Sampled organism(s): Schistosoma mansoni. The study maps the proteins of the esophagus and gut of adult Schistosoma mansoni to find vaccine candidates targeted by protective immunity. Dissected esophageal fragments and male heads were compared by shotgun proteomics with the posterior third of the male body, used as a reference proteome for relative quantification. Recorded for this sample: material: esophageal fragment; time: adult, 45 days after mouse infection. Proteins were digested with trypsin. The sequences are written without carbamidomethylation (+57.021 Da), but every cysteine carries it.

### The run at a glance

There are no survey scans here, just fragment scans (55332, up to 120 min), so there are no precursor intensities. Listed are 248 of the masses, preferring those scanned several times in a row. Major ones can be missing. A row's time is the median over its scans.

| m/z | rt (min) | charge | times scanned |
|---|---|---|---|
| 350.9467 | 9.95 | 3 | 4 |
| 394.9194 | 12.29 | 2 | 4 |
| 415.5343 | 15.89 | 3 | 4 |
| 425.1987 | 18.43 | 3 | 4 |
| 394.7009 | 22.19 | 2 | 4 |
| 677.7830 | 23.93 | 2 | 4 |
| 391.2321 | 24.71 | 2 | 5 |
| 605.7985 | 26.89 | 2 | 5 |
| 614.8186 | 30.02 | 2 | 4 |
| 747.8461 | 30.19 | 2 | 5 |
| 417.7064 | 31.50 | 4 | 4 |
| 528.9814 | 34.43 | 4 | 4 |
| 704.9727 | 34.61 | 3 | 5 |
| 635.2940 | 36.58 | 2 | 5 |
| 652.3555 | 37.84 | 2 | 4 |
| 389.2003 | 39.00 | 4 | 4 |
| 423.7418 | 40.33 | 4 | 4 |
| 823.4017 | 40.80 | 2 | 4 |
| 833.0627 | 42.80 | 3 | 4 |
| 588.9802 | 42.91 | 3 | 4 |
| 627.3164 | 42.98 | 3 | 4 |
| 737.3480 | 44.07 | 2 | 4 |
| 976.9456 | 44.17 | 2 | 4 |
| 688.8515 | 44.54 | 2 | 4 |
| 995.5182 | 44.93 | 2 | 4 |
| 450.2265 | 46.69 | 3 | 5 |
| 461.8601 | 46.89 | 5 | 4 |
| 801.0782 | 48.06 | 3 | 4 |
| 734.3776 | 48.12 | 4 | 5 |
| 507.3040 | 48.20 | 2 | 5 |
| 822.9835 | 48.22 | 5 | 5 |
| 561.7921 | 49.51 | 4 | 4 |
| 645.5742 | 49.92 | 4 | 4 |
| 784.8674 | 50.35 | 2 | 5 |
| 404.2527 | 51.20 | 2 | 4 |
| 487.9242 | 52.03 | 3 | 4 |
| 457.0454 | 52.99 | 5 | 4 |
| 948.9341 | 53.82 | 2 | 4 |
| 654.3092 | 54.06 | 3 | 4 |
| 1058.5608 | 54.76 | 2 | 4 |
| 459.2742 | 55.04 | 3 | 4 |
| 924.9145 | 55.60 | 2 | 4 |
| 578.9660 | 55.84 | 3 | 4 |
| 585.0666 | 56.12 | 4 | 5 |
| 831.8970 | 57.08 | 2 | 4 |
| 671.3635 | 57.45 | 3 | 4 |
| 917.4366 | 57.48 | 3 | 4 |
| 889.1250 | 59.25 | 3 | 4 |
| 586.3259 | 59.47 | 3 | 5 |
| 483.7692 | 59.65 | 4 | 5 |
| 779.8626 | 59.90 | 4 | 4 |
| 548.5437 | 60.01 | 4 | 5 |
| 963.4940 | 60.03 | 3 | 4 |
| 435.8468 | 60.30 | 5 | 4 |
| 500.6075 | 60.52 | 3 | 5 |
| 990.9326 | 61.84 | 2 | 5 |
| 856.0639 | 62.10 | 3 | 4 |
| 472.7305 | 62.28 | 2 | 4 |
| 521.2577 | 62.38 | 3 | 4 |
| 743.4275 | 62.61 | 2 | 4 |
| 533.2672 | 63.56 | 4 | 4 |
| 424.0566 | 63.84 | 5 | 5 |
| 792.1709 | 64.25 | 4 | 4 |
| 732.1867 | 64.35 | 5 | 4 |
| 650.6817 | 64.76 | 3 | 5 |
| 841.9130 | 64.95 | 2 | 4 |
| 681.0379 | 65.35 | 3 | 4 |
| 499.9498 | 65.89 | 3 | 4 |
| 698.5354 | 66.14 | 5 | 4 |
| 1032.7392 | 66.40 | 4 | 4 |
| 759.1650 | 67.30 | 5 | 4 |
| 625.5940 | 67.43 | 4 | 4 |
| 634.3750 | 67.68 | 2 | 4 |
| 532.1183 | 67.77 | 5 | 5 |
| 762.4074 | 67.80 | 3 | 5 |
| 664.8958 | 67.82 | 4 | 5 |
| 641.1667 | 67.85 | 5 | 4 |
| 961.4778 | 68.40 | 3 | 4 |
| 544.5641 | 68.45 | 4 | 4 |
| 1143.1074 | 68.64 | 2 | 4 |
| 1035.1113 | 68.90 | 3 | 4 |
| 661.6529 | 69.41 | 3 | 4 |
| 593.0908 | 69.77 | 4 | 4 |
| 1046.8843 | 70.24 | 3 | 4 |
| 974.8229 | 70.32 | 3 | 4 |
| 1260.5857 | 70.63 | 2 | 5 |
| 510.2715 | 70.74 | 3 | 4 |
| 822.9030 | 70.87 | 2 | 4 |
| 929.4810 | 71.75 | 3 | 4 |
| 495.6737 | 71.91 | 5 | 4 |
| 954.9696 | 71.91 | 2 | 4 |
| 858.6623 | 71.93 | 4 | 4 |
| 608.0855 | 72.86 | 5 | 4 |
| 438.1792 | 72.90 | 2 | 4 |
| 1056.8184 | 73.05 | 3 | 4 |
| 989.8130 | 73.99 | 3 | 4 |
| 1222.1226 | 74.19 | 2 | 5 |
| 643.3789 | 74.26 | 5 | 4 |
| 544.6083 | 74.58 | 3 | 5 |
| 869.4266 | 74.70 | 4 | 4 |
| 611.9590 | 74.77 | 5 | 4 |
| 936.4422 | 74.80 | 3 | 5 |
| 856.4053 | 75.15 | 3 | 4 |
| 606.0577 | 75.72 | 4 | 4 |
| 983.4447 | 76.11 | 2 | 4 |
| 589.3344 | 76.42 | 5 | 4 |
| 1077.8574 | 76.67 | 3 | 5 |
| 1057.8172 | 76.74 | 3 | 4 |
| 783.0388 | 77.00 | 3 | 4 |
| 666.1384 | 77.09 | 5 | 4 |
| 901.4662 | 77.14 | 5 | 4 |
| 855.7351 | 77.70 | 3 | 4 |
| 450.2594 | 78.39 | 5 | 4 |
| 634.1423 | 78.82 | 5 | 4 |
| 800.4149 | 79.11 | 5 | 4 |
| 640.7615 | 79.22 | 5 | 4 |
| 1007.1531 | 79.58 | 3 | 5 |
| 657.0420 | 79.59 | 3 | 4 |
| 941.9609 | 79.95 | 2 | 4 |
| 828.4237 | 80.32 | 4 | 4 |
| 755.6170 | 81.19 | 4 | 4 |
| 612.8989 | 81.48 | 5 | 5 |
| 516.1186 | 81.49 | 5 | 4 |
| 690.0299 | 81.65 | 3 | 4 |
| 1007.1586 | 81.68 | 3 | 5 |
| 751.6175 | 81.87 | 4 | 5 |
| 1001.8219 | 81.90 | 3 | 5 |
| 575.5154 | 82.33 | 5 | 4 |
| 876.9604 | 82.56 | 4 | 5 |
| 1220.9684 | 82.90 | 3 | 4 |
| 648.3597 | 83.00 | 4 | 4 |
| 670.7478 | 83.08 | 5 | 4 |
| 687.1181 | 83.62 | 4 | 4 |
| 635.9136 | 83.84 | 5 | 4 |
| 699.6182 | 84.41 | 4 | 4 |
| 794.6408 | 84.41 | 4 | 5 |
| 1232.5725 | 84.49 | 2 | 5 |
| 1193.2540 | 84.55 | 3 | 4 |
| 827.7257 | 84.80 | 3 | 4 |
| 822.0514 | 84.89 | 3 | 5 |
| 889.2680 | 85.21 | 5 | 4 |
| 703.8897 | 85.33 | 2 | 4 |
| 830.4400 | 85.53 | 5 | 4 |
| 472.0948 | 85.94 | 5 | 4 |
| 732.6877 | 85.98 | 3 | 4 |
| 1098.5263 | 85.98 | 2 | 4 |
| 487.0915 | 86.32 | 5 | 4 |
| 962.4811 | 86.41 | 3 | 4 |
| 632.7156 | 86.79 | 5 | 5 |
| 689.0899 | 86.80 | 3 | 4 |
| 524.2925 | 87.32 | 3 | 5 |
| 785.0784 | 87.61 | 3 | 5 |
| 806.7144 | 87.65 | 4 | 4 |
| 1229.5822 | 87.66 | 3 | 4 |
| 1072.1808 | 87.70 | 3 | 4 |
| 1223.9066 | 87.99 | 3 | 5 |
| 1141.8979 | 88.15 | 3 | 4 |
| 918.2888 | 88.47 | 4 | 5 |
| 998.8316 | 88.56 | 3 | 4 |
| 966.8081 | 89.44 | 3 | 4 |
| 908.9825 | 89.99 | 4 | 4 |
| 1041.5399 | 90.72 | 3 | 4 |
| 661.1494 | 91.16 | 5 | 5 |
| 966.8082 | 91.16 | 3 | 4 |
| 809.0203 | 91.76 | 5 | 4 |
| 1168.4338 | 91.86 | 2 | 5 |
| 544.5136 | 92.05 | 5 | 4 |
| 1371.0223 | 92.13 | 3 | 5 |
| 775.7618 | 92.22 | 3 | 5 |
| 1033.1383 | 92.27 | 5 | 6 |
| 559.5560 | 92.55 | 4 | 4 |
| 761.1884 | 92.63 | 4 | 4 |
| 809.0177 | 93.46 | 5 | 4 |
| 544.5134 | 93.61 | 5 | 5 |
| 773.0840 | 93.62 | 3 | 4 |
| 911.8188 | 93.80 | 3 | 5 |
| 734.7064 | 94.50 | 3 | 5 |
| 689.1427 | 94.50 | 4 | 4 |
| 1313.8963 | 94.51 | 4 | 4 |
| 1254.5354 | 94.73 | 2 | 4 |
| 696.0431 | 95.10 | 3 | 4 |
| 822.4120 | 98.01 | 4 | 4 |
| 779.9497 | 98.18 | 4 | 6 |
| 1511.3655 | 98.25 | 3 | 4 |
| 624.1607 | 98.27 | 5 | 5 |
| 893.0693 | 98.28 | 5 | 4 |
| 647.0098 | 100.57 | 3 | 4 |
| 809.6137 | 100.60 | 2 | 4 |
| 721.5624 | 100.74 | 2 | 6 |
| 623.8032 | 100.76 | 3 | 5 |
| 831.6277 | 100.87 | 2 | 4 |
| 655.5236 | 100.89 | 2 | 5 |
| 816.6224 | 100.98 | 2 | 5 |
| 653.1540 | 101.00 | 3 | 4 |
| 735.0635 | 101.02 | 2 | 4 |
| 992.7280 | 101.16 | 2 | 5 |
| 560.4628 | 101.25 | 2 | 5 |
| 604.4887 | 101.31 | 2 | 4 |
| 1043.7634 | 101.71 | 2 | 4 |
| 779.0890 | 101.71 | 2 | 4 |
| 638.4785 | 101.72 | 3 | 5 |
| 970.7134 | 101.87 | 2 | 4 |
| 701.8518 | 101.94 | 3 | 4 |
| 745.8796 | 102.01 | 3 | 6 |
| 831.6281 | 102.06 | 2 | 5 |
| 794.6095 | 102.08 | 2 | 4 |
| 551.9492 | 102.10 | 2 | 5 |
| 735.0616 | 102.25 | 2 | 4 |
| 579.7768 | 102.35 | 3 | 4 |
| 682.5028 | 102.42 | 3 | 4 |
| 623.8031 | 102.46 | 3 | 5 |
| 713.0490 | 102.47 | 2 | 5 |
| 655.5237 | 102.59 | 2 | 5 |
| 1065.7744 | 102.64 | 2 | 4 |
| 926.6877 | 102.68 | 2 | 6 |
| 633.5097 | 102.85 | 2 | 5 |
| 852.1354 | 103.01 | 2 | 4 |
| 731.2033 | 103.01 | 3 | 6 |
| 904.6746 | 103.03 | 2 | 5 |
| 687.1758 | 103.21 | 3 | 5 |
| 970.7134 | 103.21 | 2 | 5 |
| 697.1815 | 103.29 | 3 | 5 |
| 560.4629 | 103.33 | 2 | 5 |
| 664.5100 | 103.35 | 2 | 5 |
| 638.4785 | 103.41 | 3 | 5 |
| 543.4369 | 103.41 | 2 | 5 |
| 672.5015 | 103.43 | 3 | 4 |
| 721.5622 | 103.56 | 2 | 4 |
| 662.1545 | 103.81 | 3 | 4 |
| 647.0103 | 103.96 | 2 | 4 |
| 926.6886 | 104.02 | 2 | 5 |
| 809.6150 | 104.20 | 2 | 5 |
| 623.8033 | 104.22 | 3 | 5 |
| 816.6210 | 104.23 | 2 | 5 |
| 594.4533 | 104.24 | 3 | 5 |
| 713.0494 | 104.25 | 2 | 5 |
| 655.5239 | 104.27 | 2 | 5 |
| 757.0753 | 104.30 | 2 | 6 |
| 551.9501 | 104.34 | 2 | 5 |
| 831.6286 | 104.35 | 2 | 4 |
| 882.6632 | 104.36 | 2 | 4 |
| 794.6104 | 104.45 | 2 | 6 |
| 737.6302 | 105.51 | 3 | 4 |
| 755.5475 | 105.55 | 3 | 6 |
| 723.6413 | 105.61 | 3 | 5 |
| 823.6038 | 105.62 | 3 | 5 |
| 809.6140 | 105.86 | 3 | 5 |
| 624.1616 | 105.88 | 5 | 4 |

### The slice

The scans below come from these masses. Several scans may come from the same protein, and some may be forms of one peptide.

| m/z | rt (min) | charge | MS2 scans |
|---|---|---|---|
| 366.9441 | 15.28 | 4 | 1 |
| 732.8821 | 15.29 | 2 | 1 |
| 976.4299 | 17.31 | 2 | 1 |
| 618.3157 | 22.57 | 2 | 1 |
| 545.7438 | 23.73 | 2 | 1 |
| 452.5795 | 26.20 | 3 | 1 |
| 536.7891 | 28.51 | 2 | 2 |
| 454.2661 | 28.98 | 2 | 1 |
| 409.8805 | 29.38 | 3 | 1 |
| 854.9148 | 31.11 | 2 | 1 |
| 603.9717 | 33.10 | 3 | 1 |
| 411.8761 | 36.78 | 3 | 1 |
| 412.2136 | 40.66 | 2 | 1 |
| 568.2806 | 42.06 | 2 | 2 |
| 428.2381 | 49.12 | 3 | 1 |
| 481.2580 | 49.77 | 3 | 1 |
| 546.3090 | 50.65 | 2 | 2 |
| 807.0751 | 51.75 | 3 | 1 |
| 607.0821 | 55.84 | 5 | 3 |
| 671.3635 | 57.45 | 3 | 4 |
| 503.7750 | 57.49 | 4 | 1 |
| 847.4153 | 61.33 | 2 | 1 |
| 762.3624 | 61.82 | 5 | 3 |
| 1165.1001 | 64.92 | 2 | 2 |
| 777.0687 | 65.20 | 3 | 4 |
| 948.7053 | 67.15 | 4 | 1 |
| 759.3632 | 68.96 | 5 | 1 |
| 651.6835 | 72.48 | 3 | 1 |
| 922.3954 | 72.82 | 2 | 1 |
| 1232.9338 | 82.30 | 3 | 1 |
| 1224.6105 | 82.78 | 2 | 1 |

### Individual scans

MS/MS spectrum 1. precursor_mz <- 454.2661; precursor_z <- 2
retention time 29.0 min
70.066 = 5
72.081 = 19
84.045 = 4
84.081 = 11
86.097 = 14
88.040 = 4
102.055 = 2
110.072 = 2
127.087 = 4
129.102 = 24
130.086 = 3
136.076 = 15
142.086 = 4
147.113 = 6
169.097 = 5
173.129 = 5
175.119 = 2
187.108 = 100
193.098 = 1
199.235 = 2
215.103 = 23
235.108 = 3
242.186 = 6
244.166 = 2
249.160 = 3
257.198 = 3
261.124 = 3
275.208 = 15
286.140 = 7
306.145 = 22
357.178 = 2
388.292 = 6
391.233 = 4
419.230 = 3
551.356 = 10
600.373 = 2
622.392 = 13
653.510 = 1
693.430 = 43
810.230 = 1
Potential peptides:
#1 DVAAYIKK - confident, 99%
Source protein: Probable dynein light chain (Q94748)
Peak assignments: 187.11 = a2 | 693.43 = y6 | 129.10 = y1-H2O | 215.10 = b2 | 306.15 = internal AAY | 72.08 = immonium V | 275.21 = y2 | 136.08 = immonium Y | 86.10 = immonium L/I | 622.39 = y5 | 84.08 = immonium K-NH3 | 551.36 = y4 | 286.14 = b3 | 242.19 = internal IK | 147.11 = y1 | 388.29 = y3 | 88.04 = a1 | 257.20 = y2-H2O | 130.09 = y1-NH3 | 419.23 = internal AAYI | 235.11 = internal AY | 357.18 = b4

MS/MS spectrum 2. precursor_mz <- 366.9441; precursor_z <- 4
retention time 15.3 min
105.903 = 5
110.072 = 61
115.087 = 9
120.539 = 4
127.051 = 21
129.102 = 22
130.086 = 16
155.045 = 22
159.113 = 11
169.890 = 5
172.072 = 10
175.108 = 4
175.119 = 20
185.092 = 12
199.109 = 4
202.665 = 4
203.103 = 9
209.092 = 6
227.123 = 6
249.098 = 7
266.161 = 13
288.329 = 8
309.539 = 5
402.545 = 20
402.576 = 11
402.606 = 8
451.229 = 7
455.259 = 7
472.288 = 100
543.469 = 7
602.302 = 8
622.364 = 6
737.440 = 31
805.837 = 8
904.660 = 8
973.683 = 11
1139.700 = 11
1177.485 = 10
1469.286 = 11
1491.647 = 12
Potential peptides:
#1 GNTTEPQHKPTVR - fairly confident, 90%
Source protein: BAT2_N domain-containing protein (A0A5K4FG55)
Peak assignments: 472.29 = y4 | 110.07 = immonium H | 737.44 = y6 | 155.05 = b2-NH3 | 175.12 = y1 | 266.16 = internal HK | 185.09 = internal TT-H2O | 172.07 = b2 | 203.10 = internal TT | 455.26 = y4-NH3 | 199.11 = internal PT | 175.11 = internal TT-CO

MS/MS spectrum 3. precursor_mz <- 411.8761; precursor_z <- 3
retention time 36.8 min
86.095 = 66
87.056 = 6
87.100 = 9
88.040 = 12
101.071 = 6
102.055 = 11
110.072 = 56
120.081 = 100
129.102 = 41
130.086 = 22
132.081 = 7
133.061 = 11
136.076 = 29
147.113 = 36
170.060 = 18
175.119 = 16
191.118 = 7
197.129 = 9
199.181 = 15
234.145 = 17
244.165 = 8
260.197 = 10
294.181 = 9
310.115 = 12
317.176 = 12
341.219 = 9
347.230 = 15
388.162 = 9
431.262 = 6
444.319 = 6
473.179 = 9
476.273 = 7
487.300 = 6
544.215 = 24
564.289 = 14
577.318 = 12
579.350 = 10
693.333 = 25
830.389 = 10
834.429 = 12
Potential peptides:
#1 DGHYALTELSK - confident, 99%
Source protein: Uroporphyrinogen decarboxylase (G4VSS2)
Peak assignments: 86.10 = immonium L/I | 110.07 = immonium H | 129.10 = y1-H2O | 147.11 = y1 | 136.08 = immonium Y | 544.22 = b5 | 130.09 = y1-NH3 | 234.15 = y2 | 347.23 = y3 | 310.12 = b3 | 88.04 = a1 | 577.32 = y5 | 102.06 = immonium E | 473.18 = b4 | 476.27 = y4

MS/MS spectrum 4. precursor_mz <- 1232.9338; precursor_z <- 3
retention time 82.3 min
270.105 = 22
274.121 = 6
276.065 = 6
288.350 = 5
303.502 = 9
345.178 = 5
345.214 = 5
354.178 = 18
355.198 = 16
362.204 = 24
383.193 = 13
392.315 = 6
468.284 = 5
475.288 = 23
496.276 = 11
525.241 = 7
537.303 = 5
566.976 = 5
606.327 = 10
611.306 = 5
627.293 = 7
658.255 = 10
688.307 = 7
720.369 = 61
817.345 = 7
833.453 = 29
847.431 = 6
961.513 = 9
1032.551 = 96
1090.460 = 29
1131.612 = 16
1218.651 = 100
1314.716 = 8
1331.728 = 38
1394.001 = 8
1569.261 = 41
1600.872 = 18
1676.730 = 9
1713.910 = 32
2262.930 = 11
Potential peptides:
#1 CLPQQGNYEFASTLVCDPDGLLSVAQINMLNTK - fairly confident, 90%
Source protein: TPM domain-containing protein (G4VT07)
Peak assignments: 1218.65 = y11 | 1032.55 = y9 | 720.37 = y6 | 1331.73 = y12 | 1713.91 = y16 | 833.45 = y7 | 1090.46 = b9 | 362.20 = y3 | 475.29 = y4 | 354.18 = internal PQQ | 1131.61 = y10 | 383.19 = internal PDGL | 496.28 = internal PDGLL | 606.33 = y5 | 961.51 = y8 | 1314.72 = y12-NH3 | 627.29 = b5 | 525.24 = internal PQQGN | 688.31 = internal PQQGNY | 276.07 = internal CD | 274.12 = b2 | 345.18 = y3-NH3

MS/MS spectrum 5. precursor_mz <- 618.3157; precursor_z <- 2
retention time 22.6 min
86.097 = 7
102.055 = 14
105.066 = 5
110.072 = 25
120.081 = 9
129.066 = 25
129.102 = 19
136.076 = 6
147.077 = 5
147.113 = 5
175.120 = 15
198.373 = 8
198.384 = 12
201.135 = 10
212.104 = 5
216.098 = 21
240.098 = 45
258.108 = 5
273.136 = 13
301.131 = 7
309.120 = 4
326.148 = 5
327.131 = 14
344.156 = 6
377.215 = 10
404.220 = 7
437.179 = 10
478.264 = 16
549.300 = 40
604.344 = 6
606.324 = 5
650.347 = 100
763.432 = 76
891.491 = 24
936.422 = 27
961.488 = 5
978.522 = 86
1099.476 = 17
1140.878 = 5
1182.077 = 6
Potential peptides:
#1 EQSQLTATTTR - confident, 99%
Source protein: Pre-mRNA-processing-splicing factor 8 (A0A5K4F5C0)
Peak assignments: 650.35 = y6 | 978.52 = y9 | 763.43 = y7 | 240.10 = b2-H2O | 549.30 = y5 | 891.49 = y8 | 216.10 = internal QS | 478.26 = y4 | 175.12 = y1 | 327.13 = b3-H2O | 102.06 = a1 | 377.22 = y3 | 86.10 = immonium L/I | 344.16 = internal QSQ | 326.15 = internal QSQ-H2O | 961.49 = y9-NH3 | 258.11 = b2

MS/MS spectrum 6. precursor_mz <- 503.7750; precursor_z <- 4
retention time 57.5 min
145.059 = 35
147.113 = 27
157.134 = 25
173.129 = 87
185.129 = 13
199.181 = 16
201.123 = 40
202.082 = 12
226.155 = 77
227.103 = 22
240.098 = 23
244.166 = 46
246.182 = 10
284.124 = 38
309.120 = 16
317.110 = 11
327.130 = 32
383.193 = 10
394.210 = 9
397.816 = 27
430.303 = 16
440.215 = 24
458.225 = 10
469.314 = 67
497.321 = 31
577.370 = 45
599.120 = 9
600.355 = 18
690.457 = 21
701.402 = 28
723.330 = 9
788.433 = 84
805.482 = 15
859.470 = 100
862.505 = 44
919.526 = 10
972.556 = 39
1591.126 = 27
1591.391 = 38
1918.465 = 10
Potential peptides:
#1 EQSLPEGVSIIASTMPKPK - confident, 99%
Source protein: Antigen Sm21.7 (SM21.7, P32070)
Peak assignments: 859.47 = y8 | 173.13 = internal SL-CO | 788.43 = y7 | 226.16 = y2-H2O | 469.31 = y4 | 244.17 = y2 | 201.12 = internal SL | 972.56 = y9 | 284.12 = internal PEG | 327.13 = b3-H2O | 701.40 = y6 | 147.11 = y1 | 157.13 = internal IA-CO | 440.22 = b4-H2O | 240.10 = b2-H2O | 227.10 = internal PE | 600.36 = y5 | 185.13 = internal IA | 458.23 = b4 | 383.19 = internal PEGV | 723.33 = b7-H2O
Likely also present: SGGDLFALVK (2+, m/z 503.78): 202.08 = b3 | 246.18 = y2 | 317.11 = b4 | 430.30 = y4 | 577.37 = y5 | 690.46 = y6 | 805.48 = y7 | 862.51 = y8 | 919.53 = y9

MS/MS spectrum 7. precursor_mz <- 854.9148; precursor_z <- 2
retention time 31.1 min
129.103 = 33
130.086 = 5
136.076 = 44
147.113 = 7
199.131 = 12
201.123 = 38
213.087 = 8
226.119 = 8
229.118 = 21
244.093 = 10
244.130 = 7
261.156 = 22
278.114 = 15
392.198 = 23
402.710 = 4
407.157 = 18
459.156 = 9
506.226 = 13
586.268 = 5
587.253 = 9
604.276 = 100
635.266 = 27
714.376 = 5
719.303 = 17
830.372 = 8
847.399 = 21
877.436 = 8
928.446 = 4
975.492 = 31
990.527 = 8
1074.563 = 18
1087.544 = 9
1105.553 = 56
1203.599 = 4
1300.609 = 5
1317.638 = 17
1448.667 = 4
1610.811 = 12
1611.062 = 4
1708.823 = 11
Potential peptides:
#1 DIYNEVKKDPDMNK - confident, 99%
Source protein: Antigen Sm21.7 (SM21.7, P32070)
Peak assignments: 604.28 = y5 | 1105.55 = b9 | 136.08 = immonium Y | 201.12 = a2 | 129.10 = y1-H2O | 975.49 = y8 | 635.27 = b5 | 392.20 = y3 | 261.16 = y2 | 229.12 = b2 | 847.40 = y7 | 407.16 = internal YNE | 1074.56 = y9 | 1317.64 = b11 | 719.30 = y6 | 278.11 = internal YN | 506.23 = b4 | 1708.82 = precursor | 244.09 = internal NE | 1087.54 = b9-H2O | 587.25 = y5-NH3 | 459.16 = internal DPDM | 830.37 = y7-NH3 | 213.09 = internal DP | 990.53 = b8 | 244.13 = y2-NH3 | 147.11 = y1 | 130.09 = y1-NH3 | 1300.61 = b11-NH3 | 586.27 = y5-H2O | 1203.60 = y10 | 1448.67 = b12

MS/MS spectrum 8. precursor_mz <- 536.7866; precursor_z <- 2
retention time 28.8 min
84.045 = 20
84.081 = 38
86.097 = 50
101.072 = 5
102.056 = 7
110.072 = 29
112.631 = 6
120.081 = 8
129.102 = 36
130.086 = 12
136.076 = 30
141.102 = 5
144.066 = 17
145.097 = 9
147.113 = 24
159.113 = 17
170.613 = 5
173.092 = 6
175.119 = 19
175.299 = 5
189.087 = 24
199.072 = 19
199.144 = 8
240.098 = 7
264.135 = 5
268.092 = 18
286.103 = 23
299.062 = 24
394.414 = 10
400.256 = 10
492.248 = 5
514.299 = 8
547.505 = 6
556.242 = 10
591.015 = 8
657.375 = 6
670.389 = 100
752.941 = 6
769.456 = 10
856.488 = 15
Potential peptides:
#1 DTSVGVNGPVK - confident, 99%
Source protein: BAT2_N domain-containing protein (A0A5K4FG55)
Peak assignments: 670.39 = y7 | 84.08 = immonium K-NH3 | 129.10 = y1-H2O | 147.11 = y1 | 189.09 = a2 | 286.10 = b3-H2O | 199.07 = b2-H2O | 856.49 = y9 | 130.09 = y1-NH3 | 769.46 = y8 | 400.26 = y4 | 514.30 = y5

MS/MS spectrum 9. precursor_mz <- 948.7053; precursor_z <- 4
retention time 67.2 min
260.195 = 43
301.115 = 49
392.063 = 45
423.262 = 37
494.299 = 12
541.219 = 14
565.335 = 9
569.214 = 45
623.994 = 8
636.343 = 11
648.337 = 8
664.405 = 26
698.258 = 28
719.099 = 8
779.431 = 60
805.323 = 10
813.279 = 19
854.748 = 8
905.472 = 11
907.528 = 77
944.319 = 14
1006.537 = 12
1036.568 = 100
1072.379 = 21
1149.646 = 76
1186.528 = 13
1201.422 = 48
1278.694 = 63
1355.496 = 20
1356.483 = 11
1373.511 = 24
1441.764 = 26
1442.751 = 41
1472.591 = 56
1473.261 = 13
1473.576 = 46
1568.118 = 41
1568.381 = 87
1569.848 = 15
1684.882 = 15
Potential peptides:
#1 NADMHEDMQETAVHTAAAALDKYEIEKDVAAYIK - confident, 99%
Source protein: Probable dynein light chain (Q94748)
Peak assignments: 1036.57 = y9 | 907.53 = y8 | 1149.65 = y10 | 1278.69 = y11 | 779.43 = y7 | 1472.59 = b13 | 301.12 = b3 | 1201.42 = b10 | 569.21 = b5 | 260.20 = y2 | 423.26 = y3 | 698.26 = b6 | 664.41 = y6 | 1441.76 = y12 | 1373.51 = b12 | 1072.38 = b9 | 1355.50 = b12-H2O | 813.28 = b7 | 1684.88 = y14 | 1569.85 = y13 | 541.22 = a5 | 944.32 = b8 | 494.30 = y4 | 1356.48 = b12-NH3 | 805.32 = b14²⁺ | 565.34 = y5

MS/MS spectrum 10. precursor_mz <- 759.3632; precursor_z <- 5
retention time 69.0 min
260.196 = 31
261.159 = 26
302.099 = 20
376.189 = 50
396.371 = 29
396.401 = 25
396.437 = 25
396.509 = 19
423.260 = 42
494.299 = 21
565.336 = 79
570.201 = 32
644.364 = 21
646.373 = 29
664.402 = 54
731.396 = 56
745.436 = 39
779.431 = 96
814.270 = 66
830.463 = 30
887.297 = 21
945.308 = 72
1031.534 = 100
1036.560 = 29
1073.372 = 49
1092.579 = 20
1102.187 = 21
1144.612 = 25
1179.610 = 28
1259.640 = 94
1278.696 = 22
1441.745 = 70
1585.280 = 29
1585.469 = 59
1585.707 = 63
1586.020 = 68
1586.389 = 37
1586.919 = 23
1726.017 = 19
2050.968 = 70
Compared with scan 9, the neutral mass is about 0.99 Da heavier. The peaks in common include scan 9's y3, y4, y5, y6, y7, y9, y11 and y12. Moved by the same mass: scan 9's b3 to 302.10, b5 to 570.20, b7 to 814.27, b8 to 945.31, b9 to 1073.37.
Potential peptides:
#1 N[Deamidated]ADMHEDMQETAVHTAAAALDKYEIEKDVAAYIK - fairly confident, 90%
Source protein: Probable dynein light chain (Q94748)
Peak assignments: 779.43 = y7 | 565.34 = y5 | 945.31 = b8 | 1441.75 = y12 | 814.27 = b7 | 664.40 = y6 | 1073.37 = b9 | 423.26 = y3 | 570.20 = b5 | 260.20 = y2 | 1036.56 = y9 | 1278.70 = y11 | 494.30 = y4 | 302.10 = b3

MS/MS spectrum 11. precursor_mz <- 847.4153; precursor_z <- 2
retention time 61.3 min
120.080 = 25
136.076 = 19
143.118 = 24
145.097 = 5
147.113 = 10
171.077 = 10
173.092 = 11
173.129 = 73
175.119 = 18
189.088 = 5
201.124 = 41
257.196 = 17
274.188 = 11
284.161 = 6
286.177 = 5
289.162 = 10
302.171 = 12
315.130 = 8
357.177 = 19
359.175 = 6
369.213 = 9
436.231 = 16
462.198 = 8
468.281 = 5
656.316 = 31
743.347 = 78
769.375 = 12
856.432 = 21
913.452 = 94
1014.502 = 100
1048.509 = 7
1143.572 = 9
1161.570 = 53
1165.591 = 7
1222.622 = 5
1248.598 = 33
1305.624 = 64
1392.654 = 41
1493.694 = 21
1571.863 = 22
Potential peptides:
#1 SITSGSFTGISGYFGGR - confident, 99%
Source protein: BAT2_N domain-containing protein (A0A5K4FG55)
Peak assignments: 1014.50 = y10 | 913.45 = y9 | 743.35 = y7 | 173.13 = a2 | 1305.62 = y13 | 1161.57 = y11 | 201.12 = b2 | 1392.65 = y14 | 1248.60 = y12 | 656.32 = y6 | 120.08 = immonium F | 1493.69 = y15 | 856.43 = y8 | 136.08 = immonium Y | 175.12 = y1 | 436.23 = y4 | 302.17 = b3 | 171.08 = internal TS-H2O | 289.16 = y3 | 284.16 = b3-H2O | 189.09 = internal TS

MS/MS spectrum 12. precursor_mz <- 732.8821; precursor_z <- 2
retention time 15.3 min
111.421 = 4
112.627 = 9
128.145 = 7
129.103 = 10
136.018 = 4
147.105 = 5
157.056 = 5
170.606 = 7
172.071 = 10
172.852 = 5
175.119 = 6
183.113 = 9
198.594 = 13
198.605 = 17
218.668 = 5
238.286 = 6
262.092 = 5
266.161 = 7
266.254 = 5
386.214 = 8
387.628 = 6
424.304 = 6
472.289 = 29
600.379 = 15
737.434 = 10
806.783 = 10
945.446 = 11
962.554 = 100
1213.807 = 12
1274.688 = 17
Same neutral mass as scan 2, at another charge and at about the same time. The peaks in common include scan 2's b2, y1, y4 and y6.
Potential peptides:
#1 GNTTEPQHKPTVR - confident, 99%
Source protein: BAT2_N domain-containing protein (A0A5K4FG55)
Peak assignments: 962.55 = y8 | 472.29 = y4 | 600.38 = y5 | 172.07 = b2 | 737.43 = y6 | 266.16 = internal HK | 175.12 = y1

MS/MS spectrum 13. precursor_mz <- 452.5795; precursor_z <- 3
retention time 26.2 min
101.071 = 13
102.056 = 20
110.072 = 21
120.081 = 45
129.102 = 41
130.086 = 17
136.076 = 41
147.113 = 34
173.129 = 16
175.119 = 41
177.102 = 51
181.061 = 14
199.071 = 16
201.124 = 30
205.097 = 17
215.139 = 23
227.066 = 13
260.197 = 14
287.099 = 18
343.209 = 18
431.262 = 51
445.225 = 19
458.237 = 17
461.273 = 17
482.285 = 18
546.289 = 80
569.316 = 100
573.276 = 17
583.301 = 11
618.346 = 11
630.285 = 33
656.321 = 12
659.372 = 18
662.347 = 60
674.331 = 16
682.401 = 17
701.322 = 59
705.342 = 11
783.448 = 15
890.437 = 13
Potential peptides:
#1 KGGAMQTISAVHR - confident, 99%
Source protein: Paramyosin (A0A3Q0KIL4)
Peak assignments: 569.32 = y5 | 175.12 = y1 | 110.07 = immonium H | 445.23 = b5 | 482.29 = y4 | 682.40 = y6 | 674.33 = b7 | 783.45 = y7 | 101.07 = immonium Q | 656.32 = b7-H2O

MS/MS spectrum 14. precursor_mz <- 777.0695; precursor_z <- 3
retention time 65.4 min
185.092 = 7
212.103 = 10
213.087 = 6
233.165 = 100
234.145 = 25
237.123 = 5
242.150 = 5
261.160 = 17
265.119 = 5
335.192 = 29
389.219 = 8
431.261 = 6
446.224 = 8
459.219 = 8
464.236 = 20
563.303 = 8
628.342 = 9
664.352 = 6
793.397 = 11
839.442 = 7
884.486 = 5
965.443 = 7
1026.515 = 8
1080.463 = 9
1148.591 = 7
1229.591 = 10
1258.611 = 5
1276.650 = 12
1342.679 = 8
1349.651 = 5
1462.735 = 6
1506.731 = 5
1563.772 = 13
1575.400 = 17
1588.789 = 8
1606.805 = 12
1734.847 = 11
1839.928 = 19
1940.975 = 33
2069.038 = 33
Potential peptides:
#1 FIQTYLTLLRDGDETVETSK - confident, 99%
Source protein: Antigen Sm21.7 (SM21.7, P32070)
Peak assignments: 233.17 = a2 | 1940.98 = y17 | 2069.04 = y18 | 335.19 = y3 | 234.15 = y2 | 464.24 = y4 | 1839.93 = y16 | 261.16 = b2 | 1563.77 = y14 | 793.40 = y7 | 1080.46 = y10 | 563.30 = y5 | 446.22 = y4-H2O | 389.22 = b3 | 1026.52 = y18-NH3²⁺ | 965.44 = y9 | 664.35 = y6 | 1462.74 = y13 | 237.12 = internal TY-CO | 265.12 = internal TY | 1349.65 = y12 | 242.15 = internal IQ

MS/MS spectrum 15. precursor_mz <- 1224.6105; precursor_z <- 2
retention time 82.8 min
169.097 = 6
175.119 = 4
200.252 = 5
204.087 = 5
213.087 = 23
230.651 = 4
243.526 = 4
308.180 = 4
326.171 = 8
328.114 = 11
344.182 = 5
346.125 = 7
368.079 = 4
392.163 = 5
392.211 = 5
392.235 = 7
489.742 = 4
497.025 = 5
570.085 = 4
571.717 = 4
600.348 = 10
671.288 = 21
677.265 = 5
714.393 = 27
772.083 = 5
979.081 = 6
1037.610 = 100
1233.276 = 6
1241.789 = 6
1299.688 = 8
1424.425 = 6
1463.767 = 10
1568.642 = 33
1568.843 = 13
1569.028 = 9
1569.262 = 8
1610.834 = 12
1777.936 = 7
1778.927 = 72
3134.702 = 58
Potential peptides:
#1 TEDPDLPAFYFDPLINPISQR - fairly confident, 90%
Source protein: Pre-mRNA-processing-splicing factor 8 (A0A5K4F5C0)
Peak assignments: 1037.61 = y9 | 714.39 = y6 | 213.09 = b2-H2O | 671.29 = b6 | 328.11 = b3-H2O | 600.35 = y5 | 1299.69 = y11 | 326.17 = internal PDL | 346.13 = b3 | 1777.94 = y15 | 175.12 = y1

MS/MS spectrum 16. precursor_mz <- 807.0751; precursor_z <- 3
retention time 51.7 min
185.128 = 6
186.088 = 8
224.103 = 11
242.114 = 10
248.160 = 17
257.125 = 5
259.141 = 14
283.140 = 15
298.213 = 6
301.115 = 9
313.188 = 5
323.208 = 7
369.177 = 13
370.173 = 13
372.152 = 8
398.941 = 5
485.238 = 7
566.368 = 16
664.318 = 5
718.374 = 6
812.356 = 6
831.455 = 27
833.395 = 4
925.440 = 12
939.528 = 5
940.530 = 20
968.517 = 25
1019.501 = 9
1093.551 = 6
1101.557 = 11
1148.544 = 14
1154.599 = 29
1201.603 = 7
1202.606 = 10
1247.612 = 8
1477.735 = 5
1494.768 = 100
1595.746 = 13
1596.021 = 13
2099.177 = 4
Potential peptides:
#1 SPGQAADANLPSGVWHLQNEVTK - fairly confident, 90%
Source protein: Pre-mRNA-processing-splicing factor 8 (A0A5K4F5C0)
Peak assignments: 1494.77 = y13 | 1154.60 = y9 | 831.46 = y7 | 968.52 = y8 | 248.16 = y2 | 283.14 = internal PGQ | 1148.54 = b13-H2O | 370.17 = b4 | 925.44 = b10 | 224.10 = b3-H2O | 242.11 = b3 | 301.12 = internal DAN | 372.15 = internal QNE | 186.09 = internal GQ | 1247.61 = b14-H2O | 485.24 = internal LQNE | 812.36 = b9 | 718.37 = y6 | 664.32 = internal PSGVWH | 1477.74 = y13-NH3 | 257.13 = internal GQA

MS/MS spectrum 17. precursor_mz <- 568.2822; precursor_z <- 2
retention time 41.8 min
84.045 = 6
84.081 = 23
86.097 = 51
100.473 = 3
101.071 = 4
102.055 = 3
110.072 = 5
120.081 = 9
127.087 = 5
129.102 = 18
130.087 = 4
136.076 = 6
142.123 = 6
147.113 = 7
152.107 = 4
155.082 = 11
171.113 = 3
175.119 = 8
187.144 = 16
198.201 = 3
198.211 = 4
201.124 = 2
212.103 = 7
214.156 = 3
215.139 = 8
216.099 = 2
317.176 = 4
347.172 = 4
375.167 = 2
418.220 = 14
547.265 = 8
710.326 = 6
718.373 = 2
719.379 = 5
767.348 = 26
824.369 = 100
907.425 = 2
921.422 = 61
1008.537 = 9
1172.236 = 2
Potential peptides:
#1 LTPGGYEWGR - confident, 99%
Source protein: Pre-mRNA-processing-splicing factor 8 (A0A5K4F5C0)
Peak assignments: 824.37 = y7 | 921.42 = y8 | 86.10 = immonium L/I | 767.35 = y6 | 187.14 = a2 | 418.22 = y3 | 155.08 = internal PG | 215.14 = b2 | 175.12 = y1 | 547.27 = y4 | 212.10 = internal PGG | 710.33 = y5 | 84.05 = immonium E-H2O | 136.08 = immonium Y | 127.09 = internal PG-CO | 102.06 = immonium E | 375.17 = internal PGGY

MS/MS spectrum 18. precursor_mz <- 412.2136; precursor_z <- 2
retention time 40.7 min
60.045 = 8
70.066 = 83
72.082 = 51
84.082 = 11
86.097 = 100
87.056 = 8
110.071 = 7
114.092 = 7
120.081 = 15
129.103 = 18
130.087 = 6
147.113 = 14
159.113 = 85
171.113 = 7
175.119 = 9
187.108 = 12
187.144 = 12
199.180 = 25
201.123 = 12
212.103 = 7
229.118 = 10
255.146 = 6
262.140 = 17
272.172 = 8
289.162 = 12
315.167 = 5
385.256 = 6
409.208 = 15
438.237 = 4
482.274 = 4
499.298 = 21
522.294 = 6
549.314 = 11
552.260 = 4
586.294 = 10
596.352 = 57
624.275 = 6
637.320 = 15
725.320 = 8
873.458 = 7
Potential peptides:
#1 SVDLFDK - confident, 99%
Source protein: TPM domain-containing protein (G4VT07)
Peak assignments: 86.10 = immonium L/I | 159.11 = a2 | 72.08 = immonium V | 129.10 = y1-H2O | 262.14 = y2 | 120.08 = immonium F | 409.21 = y3 | 637.32 = y5 | 147.11 = y1 | 201.12 = internal DL-CO | 187.11 = b2 | 84.08 = immonium K-NH3 | 229.12 = internal DL | 60.05 = a1 | 522.29 = y4 | 130.09 = y1-NH3

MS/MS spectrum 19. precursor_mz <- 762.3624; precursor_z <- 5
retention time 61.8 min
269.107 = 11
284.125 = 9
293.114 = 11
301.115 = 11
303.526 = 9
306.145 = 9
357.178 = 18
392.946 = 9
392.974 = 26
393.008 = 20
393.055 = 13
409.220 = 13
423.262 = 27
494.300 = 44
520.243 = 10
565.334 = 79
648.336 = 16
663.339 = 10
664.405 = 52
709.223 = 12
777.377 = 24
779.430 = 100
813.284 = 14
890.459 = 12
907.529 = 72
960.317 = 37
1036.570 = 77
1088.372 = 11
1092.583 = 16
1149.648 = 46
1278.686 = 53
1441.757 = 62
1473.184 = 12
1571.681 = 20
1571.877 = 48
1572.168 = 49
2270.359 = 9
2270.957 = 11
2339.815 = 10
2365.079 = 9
Against scan 9, the neutral mass is about 15.98 Da heavier. The peaks in common include that scan's y5, y6, y7, y8, y9, y10, y11 and y12. Moved by the same mass: that scan's b8 to 960.32, b9 to 1088.37.
Potential peptides:
#1 NADMHEDM[Oxidation]QETAVHTAAAALDKYEIEKDVAAYIK - fairly confident, 85%
Source protein: Probable dynein light chain (Q94748)
Peak assignments: 779.43 = y7 | 565.33 = y5 | 1036.57 = y9 | 907.53 = y8 | 1441.76 = y12 | 1278.69 = y11 | 664.41 = y6 | 1149.65 = y10 | 494.30 = y4 | 960.32 = b8 | 423.26 = y3 | 357.18 = internal DVAA | 813.28 = b7 | 409.22 = internal TAVH | 269.11 = internal MH | 301.12 = b3 | 293.11 = internal YE | 1088.37 = b9 | 306.15 = internal AAY

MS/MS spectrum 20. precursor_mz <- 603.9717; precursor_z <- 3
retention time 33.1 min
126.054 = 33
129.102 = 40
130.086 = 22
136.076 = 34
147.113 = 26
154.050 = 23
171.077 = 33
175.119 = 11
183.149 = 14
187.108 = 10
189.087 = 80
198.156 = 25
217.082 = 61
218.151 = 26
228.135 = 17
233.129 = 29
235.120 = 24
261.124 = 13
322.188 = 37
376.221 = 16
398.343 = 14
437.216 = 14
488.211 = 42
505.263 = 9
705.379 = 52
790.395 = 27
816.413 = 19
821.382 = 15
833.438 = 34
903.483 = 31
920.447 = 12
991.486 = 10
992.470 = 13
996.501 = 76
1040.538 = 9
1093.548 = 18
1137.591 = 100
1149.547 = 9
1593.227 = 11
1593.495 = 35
Potential peptides:
#1 SELNTQPHIDTEQVAK - fairly confident, 90%
Source protein: BAT2_N domain-containing protein (A0A5K4FG55)
Peak assignments: 1137.59 = y10 | 189.09 = a2 | 217.08 = b2 | 129.10 = y1-H2O | 903.48 = y8 | 790.40 = y7 | 147.11 = y1 | 218.15 = y2 | 130.09 = y1-NH3 | 1040.54 = y9

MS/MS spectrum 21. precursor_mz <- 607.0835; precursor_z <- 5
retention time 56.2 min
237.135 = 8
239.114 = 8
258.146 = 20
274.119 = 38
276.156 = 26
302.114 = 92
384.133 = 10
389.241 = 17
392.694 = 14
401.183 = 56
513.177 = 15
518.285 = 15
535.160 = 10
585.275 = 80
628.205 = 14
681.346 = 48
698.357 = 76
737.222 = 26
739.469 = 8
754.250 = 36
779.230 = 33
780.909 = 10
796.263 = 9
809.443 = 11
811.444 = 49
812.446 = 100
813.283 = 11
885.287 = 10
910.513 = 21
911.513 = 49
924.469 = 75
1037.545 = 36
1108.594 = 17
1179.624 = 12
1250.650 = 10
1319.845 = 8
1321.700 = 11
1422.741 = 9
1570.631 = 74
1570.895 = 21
Relative to scan 9, the neutral mass is about 760.41 Da lighter. The peaks in common include scan 9's b7. Moved by the same mass: that scan's y9 to 276.16 (y2 here), y10 to 389.24 (y3 here), y11 to 518.29 (y4 here), y12 to 681.35 (y5 here), y13 to 809.44 (y6 here).
Potential peptides:
#1 NADMHEDMQETAVHTAAAALDKYEIEK - confident, 99%
Source protein: Probable dynein light chain (Q94748)
Peak assignments: 924.47 = y7 | 681.35 = y5 | 1037.55 = y8 | 276.16 = y2 | 258.15 = y2-H2O | 389.24 = y3 | 1108.59 = y9 | 513.18 = internal DMHE | 518.29 = y4 | 1179.62 = y10 | 813.28 = b7 | 1321.70 = y12 | 809.44 = y6 | 384.13 = internal DMH | 1250.65 = y11 | 1422.74 = y13 | 796.26 = b7-NH3

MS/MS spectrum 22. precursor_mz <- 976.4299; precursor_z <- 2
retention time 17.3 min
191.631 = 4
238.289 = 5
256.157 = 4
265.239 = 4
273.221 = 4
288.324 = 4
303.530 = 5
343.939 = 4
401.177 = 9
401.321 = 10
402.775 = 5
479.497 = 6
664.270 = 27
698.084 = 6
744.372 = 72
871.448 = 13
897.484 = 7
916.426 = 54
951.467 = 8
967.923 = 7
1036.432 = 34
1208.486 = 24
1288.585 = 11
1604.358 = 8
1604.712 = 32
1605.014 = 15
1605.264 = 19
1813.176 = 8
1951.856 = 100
Potential peptides:
#1 DRYNDEKDGDGGAAAGGAGR - tentative, 60%
Source protein: BAT2_N domain-containing protein (A0A5K4FG55), if the peptide is right
Peak assignments: 1951.86 = precursor | 744.37 = y10 | 916.43 = y12 | 1036.43 = b8 | 664.27 = b5 | 1208.49 = b10 | 1288.59 = y15 | 967.92 = precursor-NH3²⁺

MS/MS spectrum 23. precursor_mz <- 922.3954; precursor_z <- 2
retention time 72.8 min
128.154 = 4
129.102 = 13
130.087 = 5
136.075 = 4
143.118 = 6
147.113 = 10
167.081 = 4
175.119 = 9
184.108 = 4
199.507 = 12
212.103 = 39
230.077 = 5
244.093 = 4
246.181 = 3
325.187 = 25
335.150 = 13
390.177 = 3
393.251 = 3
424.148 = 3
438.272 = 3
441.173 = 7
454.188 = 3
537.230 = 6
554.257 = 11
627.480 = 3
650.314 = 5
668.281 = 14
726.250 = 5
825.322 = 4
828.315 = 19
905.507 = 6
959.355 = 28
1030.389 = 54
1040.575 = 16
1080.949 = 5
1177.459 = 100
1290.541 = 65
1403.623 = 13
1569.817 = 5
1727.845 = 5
Potential peptides:
#1 DNPNLLFAMCGFECR - fairly confident, 90%
Source protein: Pre-mRNA-processing-splicing factor 8 (A0A5K4F5C0)
Peak assignments: 1177.46 = y9 | 1290.54 = y10 | 1030.39 = y8 | 212.10 = internal NP | 959.36 = y7 | 325.19 = internal PNL | 828.32 = y6 | 668.28 = y5 | 335.15 = y2 | 1403.62 = y11 | 554.26 = b5 | 175.12 = y1 | 441.17 = b4 | 537.23 = b5-NH3 | 650.31 = b6-NH3 | 230.08 = b2 | 184.11 = internal NP-CO | 438.27 = internal PNLL | 424.15 = b4-NH3

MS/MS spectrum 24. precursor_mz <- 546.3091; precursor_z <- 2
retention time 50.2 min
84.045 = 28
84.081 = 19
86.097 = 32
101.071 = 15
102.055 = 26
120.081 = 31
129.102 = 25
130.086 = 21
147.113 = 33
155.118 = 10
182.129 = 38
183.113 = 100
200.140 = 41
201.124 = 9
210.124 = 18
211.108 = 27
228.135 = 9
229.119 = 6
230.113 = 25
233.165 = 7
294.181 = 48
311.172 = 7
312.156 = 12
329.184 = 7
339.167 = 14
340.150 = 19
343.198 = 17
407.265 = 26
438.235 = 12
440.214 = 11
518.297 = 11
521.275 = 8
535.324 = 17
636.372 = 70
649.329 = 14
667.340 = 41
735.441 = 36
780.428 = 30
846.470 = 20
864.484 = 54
Potential peptides:
#1 QVEVTQLFK - confident, 99%
Source protein: Antigen Sm21.7 (SM21.7, P32070)
Peak assignments: 183.11 = internal VT-H2O | 636.37 = y5 | 864.48 = y7 | 294.18 = y2 | 200.14 = a2 | 667.34 = b6-H2O | 735.44 = y6 | 147.11 = y1 | 86.10 = immonium L/I | 120.08 = immonium F | 780.43 = b7-H2O | 84.05 = immonium E-H2O | 211.11 = b2-NH3 | 102.06 = immonium E | 407.27 = y3 | 129.10 = y1-H2O | 230.11 = internal TQ | 130.09 = y1-NH3 | 846.47 = y7-H2O | 340.15 = b3-NH3 | 84.08 = immonium K-NH3 | 210.12 = b2-H2O | 343.20 = internal TQL | 535.32 = y4 | 101.07 = a1 | 339.17 = b3-H2O | 438.24 = b4-H2O | 518.30 = y4-NH3 | 228.14 = b2 | 201.12 = internal VT | 329.18 = a3 | 229.12 = internal VE

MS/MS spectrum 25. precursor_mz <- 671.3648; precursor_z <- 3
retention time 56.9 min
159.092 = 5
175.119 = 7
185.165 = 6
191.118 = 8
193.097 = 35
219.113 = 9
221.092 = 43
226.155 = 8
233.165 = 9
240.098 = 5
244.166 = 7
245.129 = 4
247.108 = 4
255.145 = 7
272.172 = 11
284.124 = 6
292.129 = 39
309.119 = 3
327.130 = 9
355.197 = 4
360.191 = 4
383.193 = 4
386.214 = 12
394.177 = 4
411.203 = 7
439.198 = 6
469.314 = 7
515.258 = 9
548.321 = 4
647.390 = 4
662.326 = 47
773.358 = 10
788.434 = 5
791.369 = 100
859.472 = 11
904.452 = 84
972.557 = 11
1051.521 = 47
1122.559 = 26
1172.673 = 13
The same neutral mass as scan 6, at another charge. The peaks in common include that scan's y2, y4, y7, y8 and y9.
Potential peptides:
#1 EQSLPEGVSIIASTMPKPK - fairly confident, 90%
Source protein: Antigen Sm21.7 (SM21.7, P32070)
Peak assignments: 1172.67 = y11 | 972.56 = y9 | 859.47 = y8 | 327.13 = b3-H2O | 226.16 = y2-H2O | 469.31 = y4 | 244.17 = y2 | 788.43 = y7 | 240.10 = b2-H2O

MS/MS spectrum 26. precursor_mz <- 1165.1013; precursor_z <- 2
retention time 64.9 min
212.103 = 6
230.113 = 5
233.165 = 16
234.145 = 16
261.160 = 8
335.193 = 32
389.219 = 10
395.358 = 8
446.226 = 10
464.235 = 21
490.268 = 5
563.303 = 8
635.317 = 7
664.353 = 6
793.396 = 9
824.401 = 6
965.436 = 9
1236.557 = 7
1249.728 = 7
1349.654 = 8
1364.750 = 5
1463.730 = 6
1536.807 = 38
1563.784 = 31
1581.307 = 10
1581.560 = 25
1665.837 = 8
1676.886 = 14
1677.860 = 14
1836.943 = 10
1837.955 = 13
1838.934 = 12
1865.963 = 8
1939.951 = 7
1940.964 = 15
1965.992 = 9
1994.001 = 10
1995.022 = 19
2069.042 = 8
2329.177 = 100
The same neutral mass as scan 14, at another charge and at about the same time. The peaks in common include scan 14's y5, y6, y7, y9, y12, y14, y17 and y18.
Potential peptides:
#1 FIQTYLTLLRDGDETVETSK - confident, 99%
Source protein: Antigen Sm21.7 (SM21.7, P32070)
Peak assignments: 1536.81 = b13 | 335.19 = y3 | 1563.78 = y14 | 464.24 = y4 | 1995.02 = b17 | 233.17 = a2 | 234.15 = y2 | 1940.96 = y17 | 1676.89 = y15 | 389.22 = b3 | 446.23 = y4-H2O | 965.44 = y9 | 793.40 = y7 | 1665.84 = b14 | 1865.96 = b16 | 2069.04 = y18 | 1349.65 = y12 | 261.16 = b2 | 563.30 = y5 | 1236.56 = y11 | 635.32 = b5-H2O | 1249.73 = b10 | 664.35 = y6 | 212.10 = internal QT-H2O | 490.27 = b4 | 230.11 = internal QT | 1364.75 = b11

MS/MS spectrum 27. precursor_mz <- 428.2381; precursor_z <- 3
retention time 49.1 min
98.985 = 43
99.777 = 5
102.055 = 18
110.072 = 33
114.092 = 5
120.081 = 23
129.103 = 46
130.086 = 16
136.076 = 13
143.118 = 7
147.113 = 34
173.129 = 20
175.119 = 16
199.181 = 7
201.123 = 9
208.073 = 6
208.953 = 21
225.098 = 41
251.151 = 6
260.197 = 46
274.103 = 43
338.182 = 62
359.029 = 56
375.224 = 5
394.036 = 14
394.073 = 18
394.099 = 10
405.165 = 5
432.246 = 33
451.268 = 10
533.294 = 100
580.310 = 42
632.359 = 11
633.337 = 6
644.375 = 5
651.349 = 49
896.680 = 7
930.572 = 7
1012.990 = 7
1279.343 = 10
Potential peptides:
#1 SHLLEAVTGDLK - confident, 99%
Source protein: BAT2_N domain-containing protein (A0A5K4FG55)
Peak assignments: 533.29 = y5 | 338.18 = b3 | 651.35 = b6 | 129.10 = y1-H2O | 260.20 = y2 | 274.10 = internal TGD | 580.31 = b5 | 225.10 = b2 | 147.11 = y1 | 110.07 = immonium H | 432.25 = y4 | 173.13 = internal VT-CO | 102.06 = immonium E | 130.09 = y1-NH3 | 632.36 = y6 | 451.27 = b4 | 201.12 = internal VT | 251.15 = internal HL | 633.34 = b6-H2O | 375.22 = y3

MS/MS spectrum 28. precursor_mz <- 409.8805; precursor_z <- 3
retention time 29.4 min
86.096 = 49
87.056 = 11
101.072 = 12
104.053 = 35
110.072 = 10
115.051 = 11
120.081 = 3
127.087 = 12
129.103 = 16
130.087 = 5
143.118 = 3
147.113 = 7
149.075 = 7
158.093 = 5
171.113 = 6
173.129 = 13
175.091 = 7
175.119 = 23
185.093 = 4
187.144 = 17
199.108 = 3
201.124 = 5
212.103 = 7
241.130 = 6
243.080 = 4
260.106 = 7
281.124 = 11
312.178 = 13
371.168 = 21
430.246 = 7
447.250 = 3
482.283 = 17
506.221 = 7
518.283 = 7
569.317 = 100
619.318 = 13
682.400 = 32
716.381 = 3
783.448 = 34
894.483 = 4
Against scan 13, the neutral mass is about 128.10 Da lighter. The peaks in common include scan 13's y1, y4, y5, y6 and y7.
Potential peptides:
#1 GGAMQTISAVHR - confident, 99%
Source protein: Paramyosin (A0A3Q0KIL4)
Peak assignments: 569.32 = y5 | 86.10 = immonium L/I | 104.05 = immonium M | 783.45 = y7 | 682.40 = y6 | 175.12 = y1 | 482.28 = y4 | 173.13 = internal IS-CO | 312.18 = y2 | 101.07 = immonium Q | 87.06 = a2 | 115.05 = b2 | 110.07 = immonium H | 260.11 = internal MQ | 171.11 = internal AV | 158.09 = a3 | 201.12 = internal IS | 894.48 = y8-NH3 | 143.12 = internal AV-CO | 447.25 = y8-H2O²⁺

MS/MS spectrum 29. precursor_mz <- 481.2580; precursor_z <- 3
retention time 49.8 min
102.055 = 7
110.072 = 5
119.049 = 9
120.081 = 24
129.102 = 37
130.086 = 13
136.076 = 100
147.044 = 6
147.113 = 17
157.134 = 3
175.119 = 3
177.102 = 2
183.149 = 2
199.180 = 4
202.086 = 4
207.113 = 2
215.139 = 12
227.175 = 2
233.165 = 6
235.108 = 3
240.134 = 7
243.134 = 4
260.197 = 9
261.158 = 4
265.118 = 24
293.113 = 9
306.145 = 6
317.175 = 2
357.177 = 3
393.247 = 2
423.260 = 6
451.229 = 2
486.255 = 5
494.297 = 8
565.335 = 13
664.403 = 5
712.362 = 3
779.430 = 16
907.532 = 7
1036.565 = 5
Compared with scan 9, the neutral mass is about 2350.04 Da lighter. Recurring here: that scan's y2, y3, y4, y5, y6, y7, y8 and y9.
Potential peptides:
#1 YEIEKDVAAYIK - confident, 99%
Source protein: Probable dynein light chain (Q94748)
Peak assignments: 136.08 = immonium Y | 129.10 = y1-H2O | 265.12 = a2 | 147.11 = y1 | 779.43 = y7 | 565.34 = y5 | 130.09 = y1-NH3 | 215.14 = internal EI-CO | 293.11 = b2 | 260.20 = y2 | 494.30 = y4 | 907.53 = y8 | 102.06 = immonium E | 306.15 = internal AAY | 423.26 = y3 | 486.26 = internal IEKD | 664.40 = y6 | 1036.57 = y9 | 243.13 = internal EI | 357.18 = internal DVAA | 235.11 = internal AY | 207.11 = internal AY-CO

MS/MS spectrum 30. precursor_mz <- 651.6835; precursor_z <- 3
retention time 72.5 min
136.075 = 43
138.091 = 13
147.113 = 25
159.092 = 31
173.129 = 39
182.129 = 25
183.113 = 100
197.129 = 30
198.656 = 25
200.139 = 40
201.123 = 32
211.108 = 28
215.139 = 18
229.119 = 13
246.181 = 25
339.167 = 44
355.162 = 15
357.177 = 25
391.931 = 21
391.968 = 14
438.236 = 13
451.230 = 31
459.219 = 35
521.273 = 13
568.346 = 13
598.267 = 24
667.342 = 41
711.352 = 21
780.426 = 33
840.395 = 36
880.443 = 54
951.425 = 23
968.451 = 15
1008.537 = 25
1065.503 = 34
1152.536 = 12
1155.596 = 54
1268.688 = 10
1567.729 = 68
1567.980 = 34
Compared with scan 24, this peptide measures about 861.43 Da heavier. Recurring here: that scan's y1. Shifted by that mass: that scan's y2 to 1155.60 (y9 here), y3 to 1268.69 (y10 here).
Potential peptides:
#1 QVEVTQLFKDIYNEVK - fairly confident, 90%
Source protein: Antigen Sm21.7 (SM21.7, P32070)
Peak assignments: 1155.60 = y9 | 880.44 = y7 | 339.17 = b3-H2O | 136.08 = immonium Y | 667.34 = b6-H2O | 200.14 = a2 | 780.43 = b7-H2O | 211.11 = b2-NH3 | 147.11 = y1 | 357.18 = b3 | 246.18 = y2 | 1008.54 = y8 | 438.24 = b4-H2O | 1268.69 = y10
Likely also present: EINLWFSPQELCQYK (3+, m/z 652.32): 598.27 = y4 | 711.35 = y5 | 840.40 = y6 | 968.45 = y7 | 1065.50 = y8 | 1152.54 = y9

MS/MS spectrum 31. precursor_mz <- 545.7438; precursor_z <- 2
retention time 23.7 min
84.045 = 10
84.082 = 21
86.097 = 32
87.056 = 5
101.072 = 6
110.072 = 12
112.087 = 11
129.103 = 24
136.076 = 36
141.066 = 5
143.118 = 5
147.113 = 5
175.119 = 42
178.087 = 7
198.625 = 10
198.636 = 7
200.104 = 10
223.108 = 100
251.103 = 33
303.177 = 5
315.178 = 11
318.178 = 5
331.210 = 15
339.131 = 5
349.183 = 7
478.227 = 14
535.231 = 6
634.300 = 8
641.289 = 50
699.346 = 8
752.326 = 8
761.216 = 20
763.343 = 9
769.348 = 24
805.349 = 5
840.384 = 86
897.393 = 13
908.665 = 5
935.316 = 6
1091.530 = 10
Potential peptides:
#1 SYAQYESSR - confident, 99%
Source protein: BAT2_N domain-containing protein (A0A5K4FG55)
Peak assignments: 223.11 = a2 | 840.38 = y7 | 641.29 = y5 | 175.12 = y1 | 136.08 = immonium Y | 251.10 = b2 | 769.35 = y6 | 478.23 = y4 | 112.09 = immonium R-NH3 | 200.10 = internal AQ | 84.05 = immonium E-H2O | 752.33 = y6-NH3 | 349.18 = y3 | 101.07 = immonium Q

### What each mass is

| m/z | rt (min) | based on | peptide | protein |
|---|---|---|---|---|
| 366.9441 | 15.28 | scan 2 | GNTTEPQHKPTVR | BAT2_N domain-containing protein (A0A5K4FG55) |
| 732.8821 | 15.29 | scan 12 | GNTTEPQHKPTVR | BAT2_N domain-containing protein (A0A5K4FG55) |
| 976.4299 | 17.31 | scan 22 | DRYNDEKDGDGGAAAGGAGR (uncertain) | BAT2_N domain-containing protein (A0A5K4FG55), if the peptide is right |
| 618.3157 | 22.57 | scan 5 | EQSQLTATTTR | Pre-mRNA-processing-splicing factor 8 (A0A5K4F5C0) |
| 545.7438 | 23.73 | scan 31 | SYAQYESSR | BAT2_N domain-containing protein (A0A5K4FG55) |
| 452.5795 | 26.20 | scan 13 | KGGAMQTISAVHR | Paramyosin (A0A3Q0KIL4) |
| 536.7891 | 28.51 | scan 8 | DTSVGVNGPVK | BAT2_N domain-containing protein (A0A5K4FG55) |
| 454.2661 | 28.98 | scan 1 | DVAAYIKK | Probable dynein light chain (Q94748) |
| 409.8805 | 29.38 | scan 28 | GGAMQTISAVHR | Paramyosin (A0A3Q0KIL4) |
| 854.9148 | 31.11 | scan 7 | DIYNEVKKDPDMNK | SM21.7 |
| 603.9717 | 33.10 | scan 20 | SELNTQPHIDTEQVAK | BAT2_N domain-containing protein (A0A5K4FG55) |
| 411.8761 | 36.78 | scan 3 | DGHYALTELSK | Uroporphyrinogen decarboxylase (G4VSS2) |
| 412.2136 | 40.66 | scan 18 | SVDLFDK | TPM domain-containing protein (G4VT07) |
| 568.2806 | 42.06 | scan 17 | LTPGGYEWGR | Pre-mRNA-processing-splicing factor 8 (A0A5K4F5C0) |
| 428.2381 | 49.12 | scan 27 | SHLLEAVTGDLK | BAT2_N domain-containing protein (A0A5K4FG55) |
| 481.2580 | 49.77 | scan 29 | YEIEKDVAAYIK | Probable dynein light chain (Q94748) |
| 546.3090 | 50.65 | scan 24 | QVEVTQLFK | SM21.7 |
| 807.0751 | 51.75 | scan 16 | SPGQAADANLPSGVWHLQNEVTK | Pre-mRNA-processing-splicing factor 8 (A0A5K4F5C0) |
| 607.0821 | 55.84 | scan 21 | NADMHEDMQETAVHTAAAALDKYEIEK | Probable dynein light chain (Q94748) |
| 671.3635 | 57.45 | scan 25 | EQSLPEGVSIIASTMPKPK | SM21.7 |
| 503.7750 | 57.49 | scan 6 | EQSLPEGVSIIASTMPKPK | SM21.7 |
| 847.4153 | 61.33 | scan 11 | SITSGSFTGISGYFGGR | BAT2_N domain-containing protein (A0A5K4FG55) |
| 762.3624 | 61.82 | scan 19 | NADMHEDM[Oxidation]QETAVHTAAAALDKYEIEKDVAAYIK | Probable dynein light chain (Q94748) |
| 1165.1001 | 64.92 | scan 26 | FIQTYLTLLRDGDETVETSK | SM21.7 |
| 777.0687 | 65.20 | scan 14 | FIQTYLTLLRDGDETVETSK | SM21.7 |
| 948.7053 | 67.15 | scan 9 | NADMHEDMQETAVHTAAAALDKYEIEKDVAAYIK | Probable dynein light chain (Q94748) |
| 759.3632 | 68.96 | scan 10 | N[Deamidated]ADMHEDMQETAVHTAAAALDKYEIEKDVAAYIK | Probable dynein light chain (Q94748) |
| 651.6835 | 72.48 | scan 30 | QVEVTQLFKDIYNEVK | SM21.7 |
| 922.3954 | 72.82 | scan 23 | DNPNLLFAMCGFECR | Pre-mRNA-processing-splicing factor 8 (A0A5K4F5C0) |
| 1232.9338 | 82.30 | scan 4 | CLPQQGNYEFASTLVCDPDGLLSVAQINMLNTK | TPM domain-containing protein (G4VT07) |
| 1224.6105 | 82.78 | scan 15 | TEDPDLPAFYFDPLINPISQR | Pre-mRNA-processing-splicing factor 8 (A0A5K4F5C0) |

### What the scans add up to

- Scans 1, 9, 10, 19, 21 and 29: 4 peptides of Probable dynein light chain (Q94748). These scans cover residues 10-44 of its 89 residues.
- Scans 2, 8, 11, 12, 20, 27 and 31: 6 peptides of BAT2_N domain-containing protein (A0A5K4FG55). These scans cover residues 25-37, 150-160, 832-843, 1091-1107, 1111-1119 and 1206-1221 of its 2463 residues. Scan 22 may belong here too.
- Scans 4 and 18: 2 peptides of TPM domain-containing protein (G4VT07). These scans cover residues 44-76 and 208-214 of its 216 residues.
- Scans 5, 15, 16, 17 and 23: 5 peptides of Pre-mRNA-processing-splicing factor 8 (A0A5K4F5C0). These scans cover residues 314-334, 1153-1167, 1174-1196, 2009-2019 and 2201-2210 of its 2306 residues.
- Scans 6, 7, 14, 24, 25, 26 and 30: 5 peptides of Antigen Sm21.7 (SM21.7, P32070). These scans cover residues 8-27 and 88-129 of its 184 residues.
- Scans 13 and 28: 2 peptides of Paramyosin (A0A3Q0KIL4). These scans cover residues 627-639 of its 1946 residues.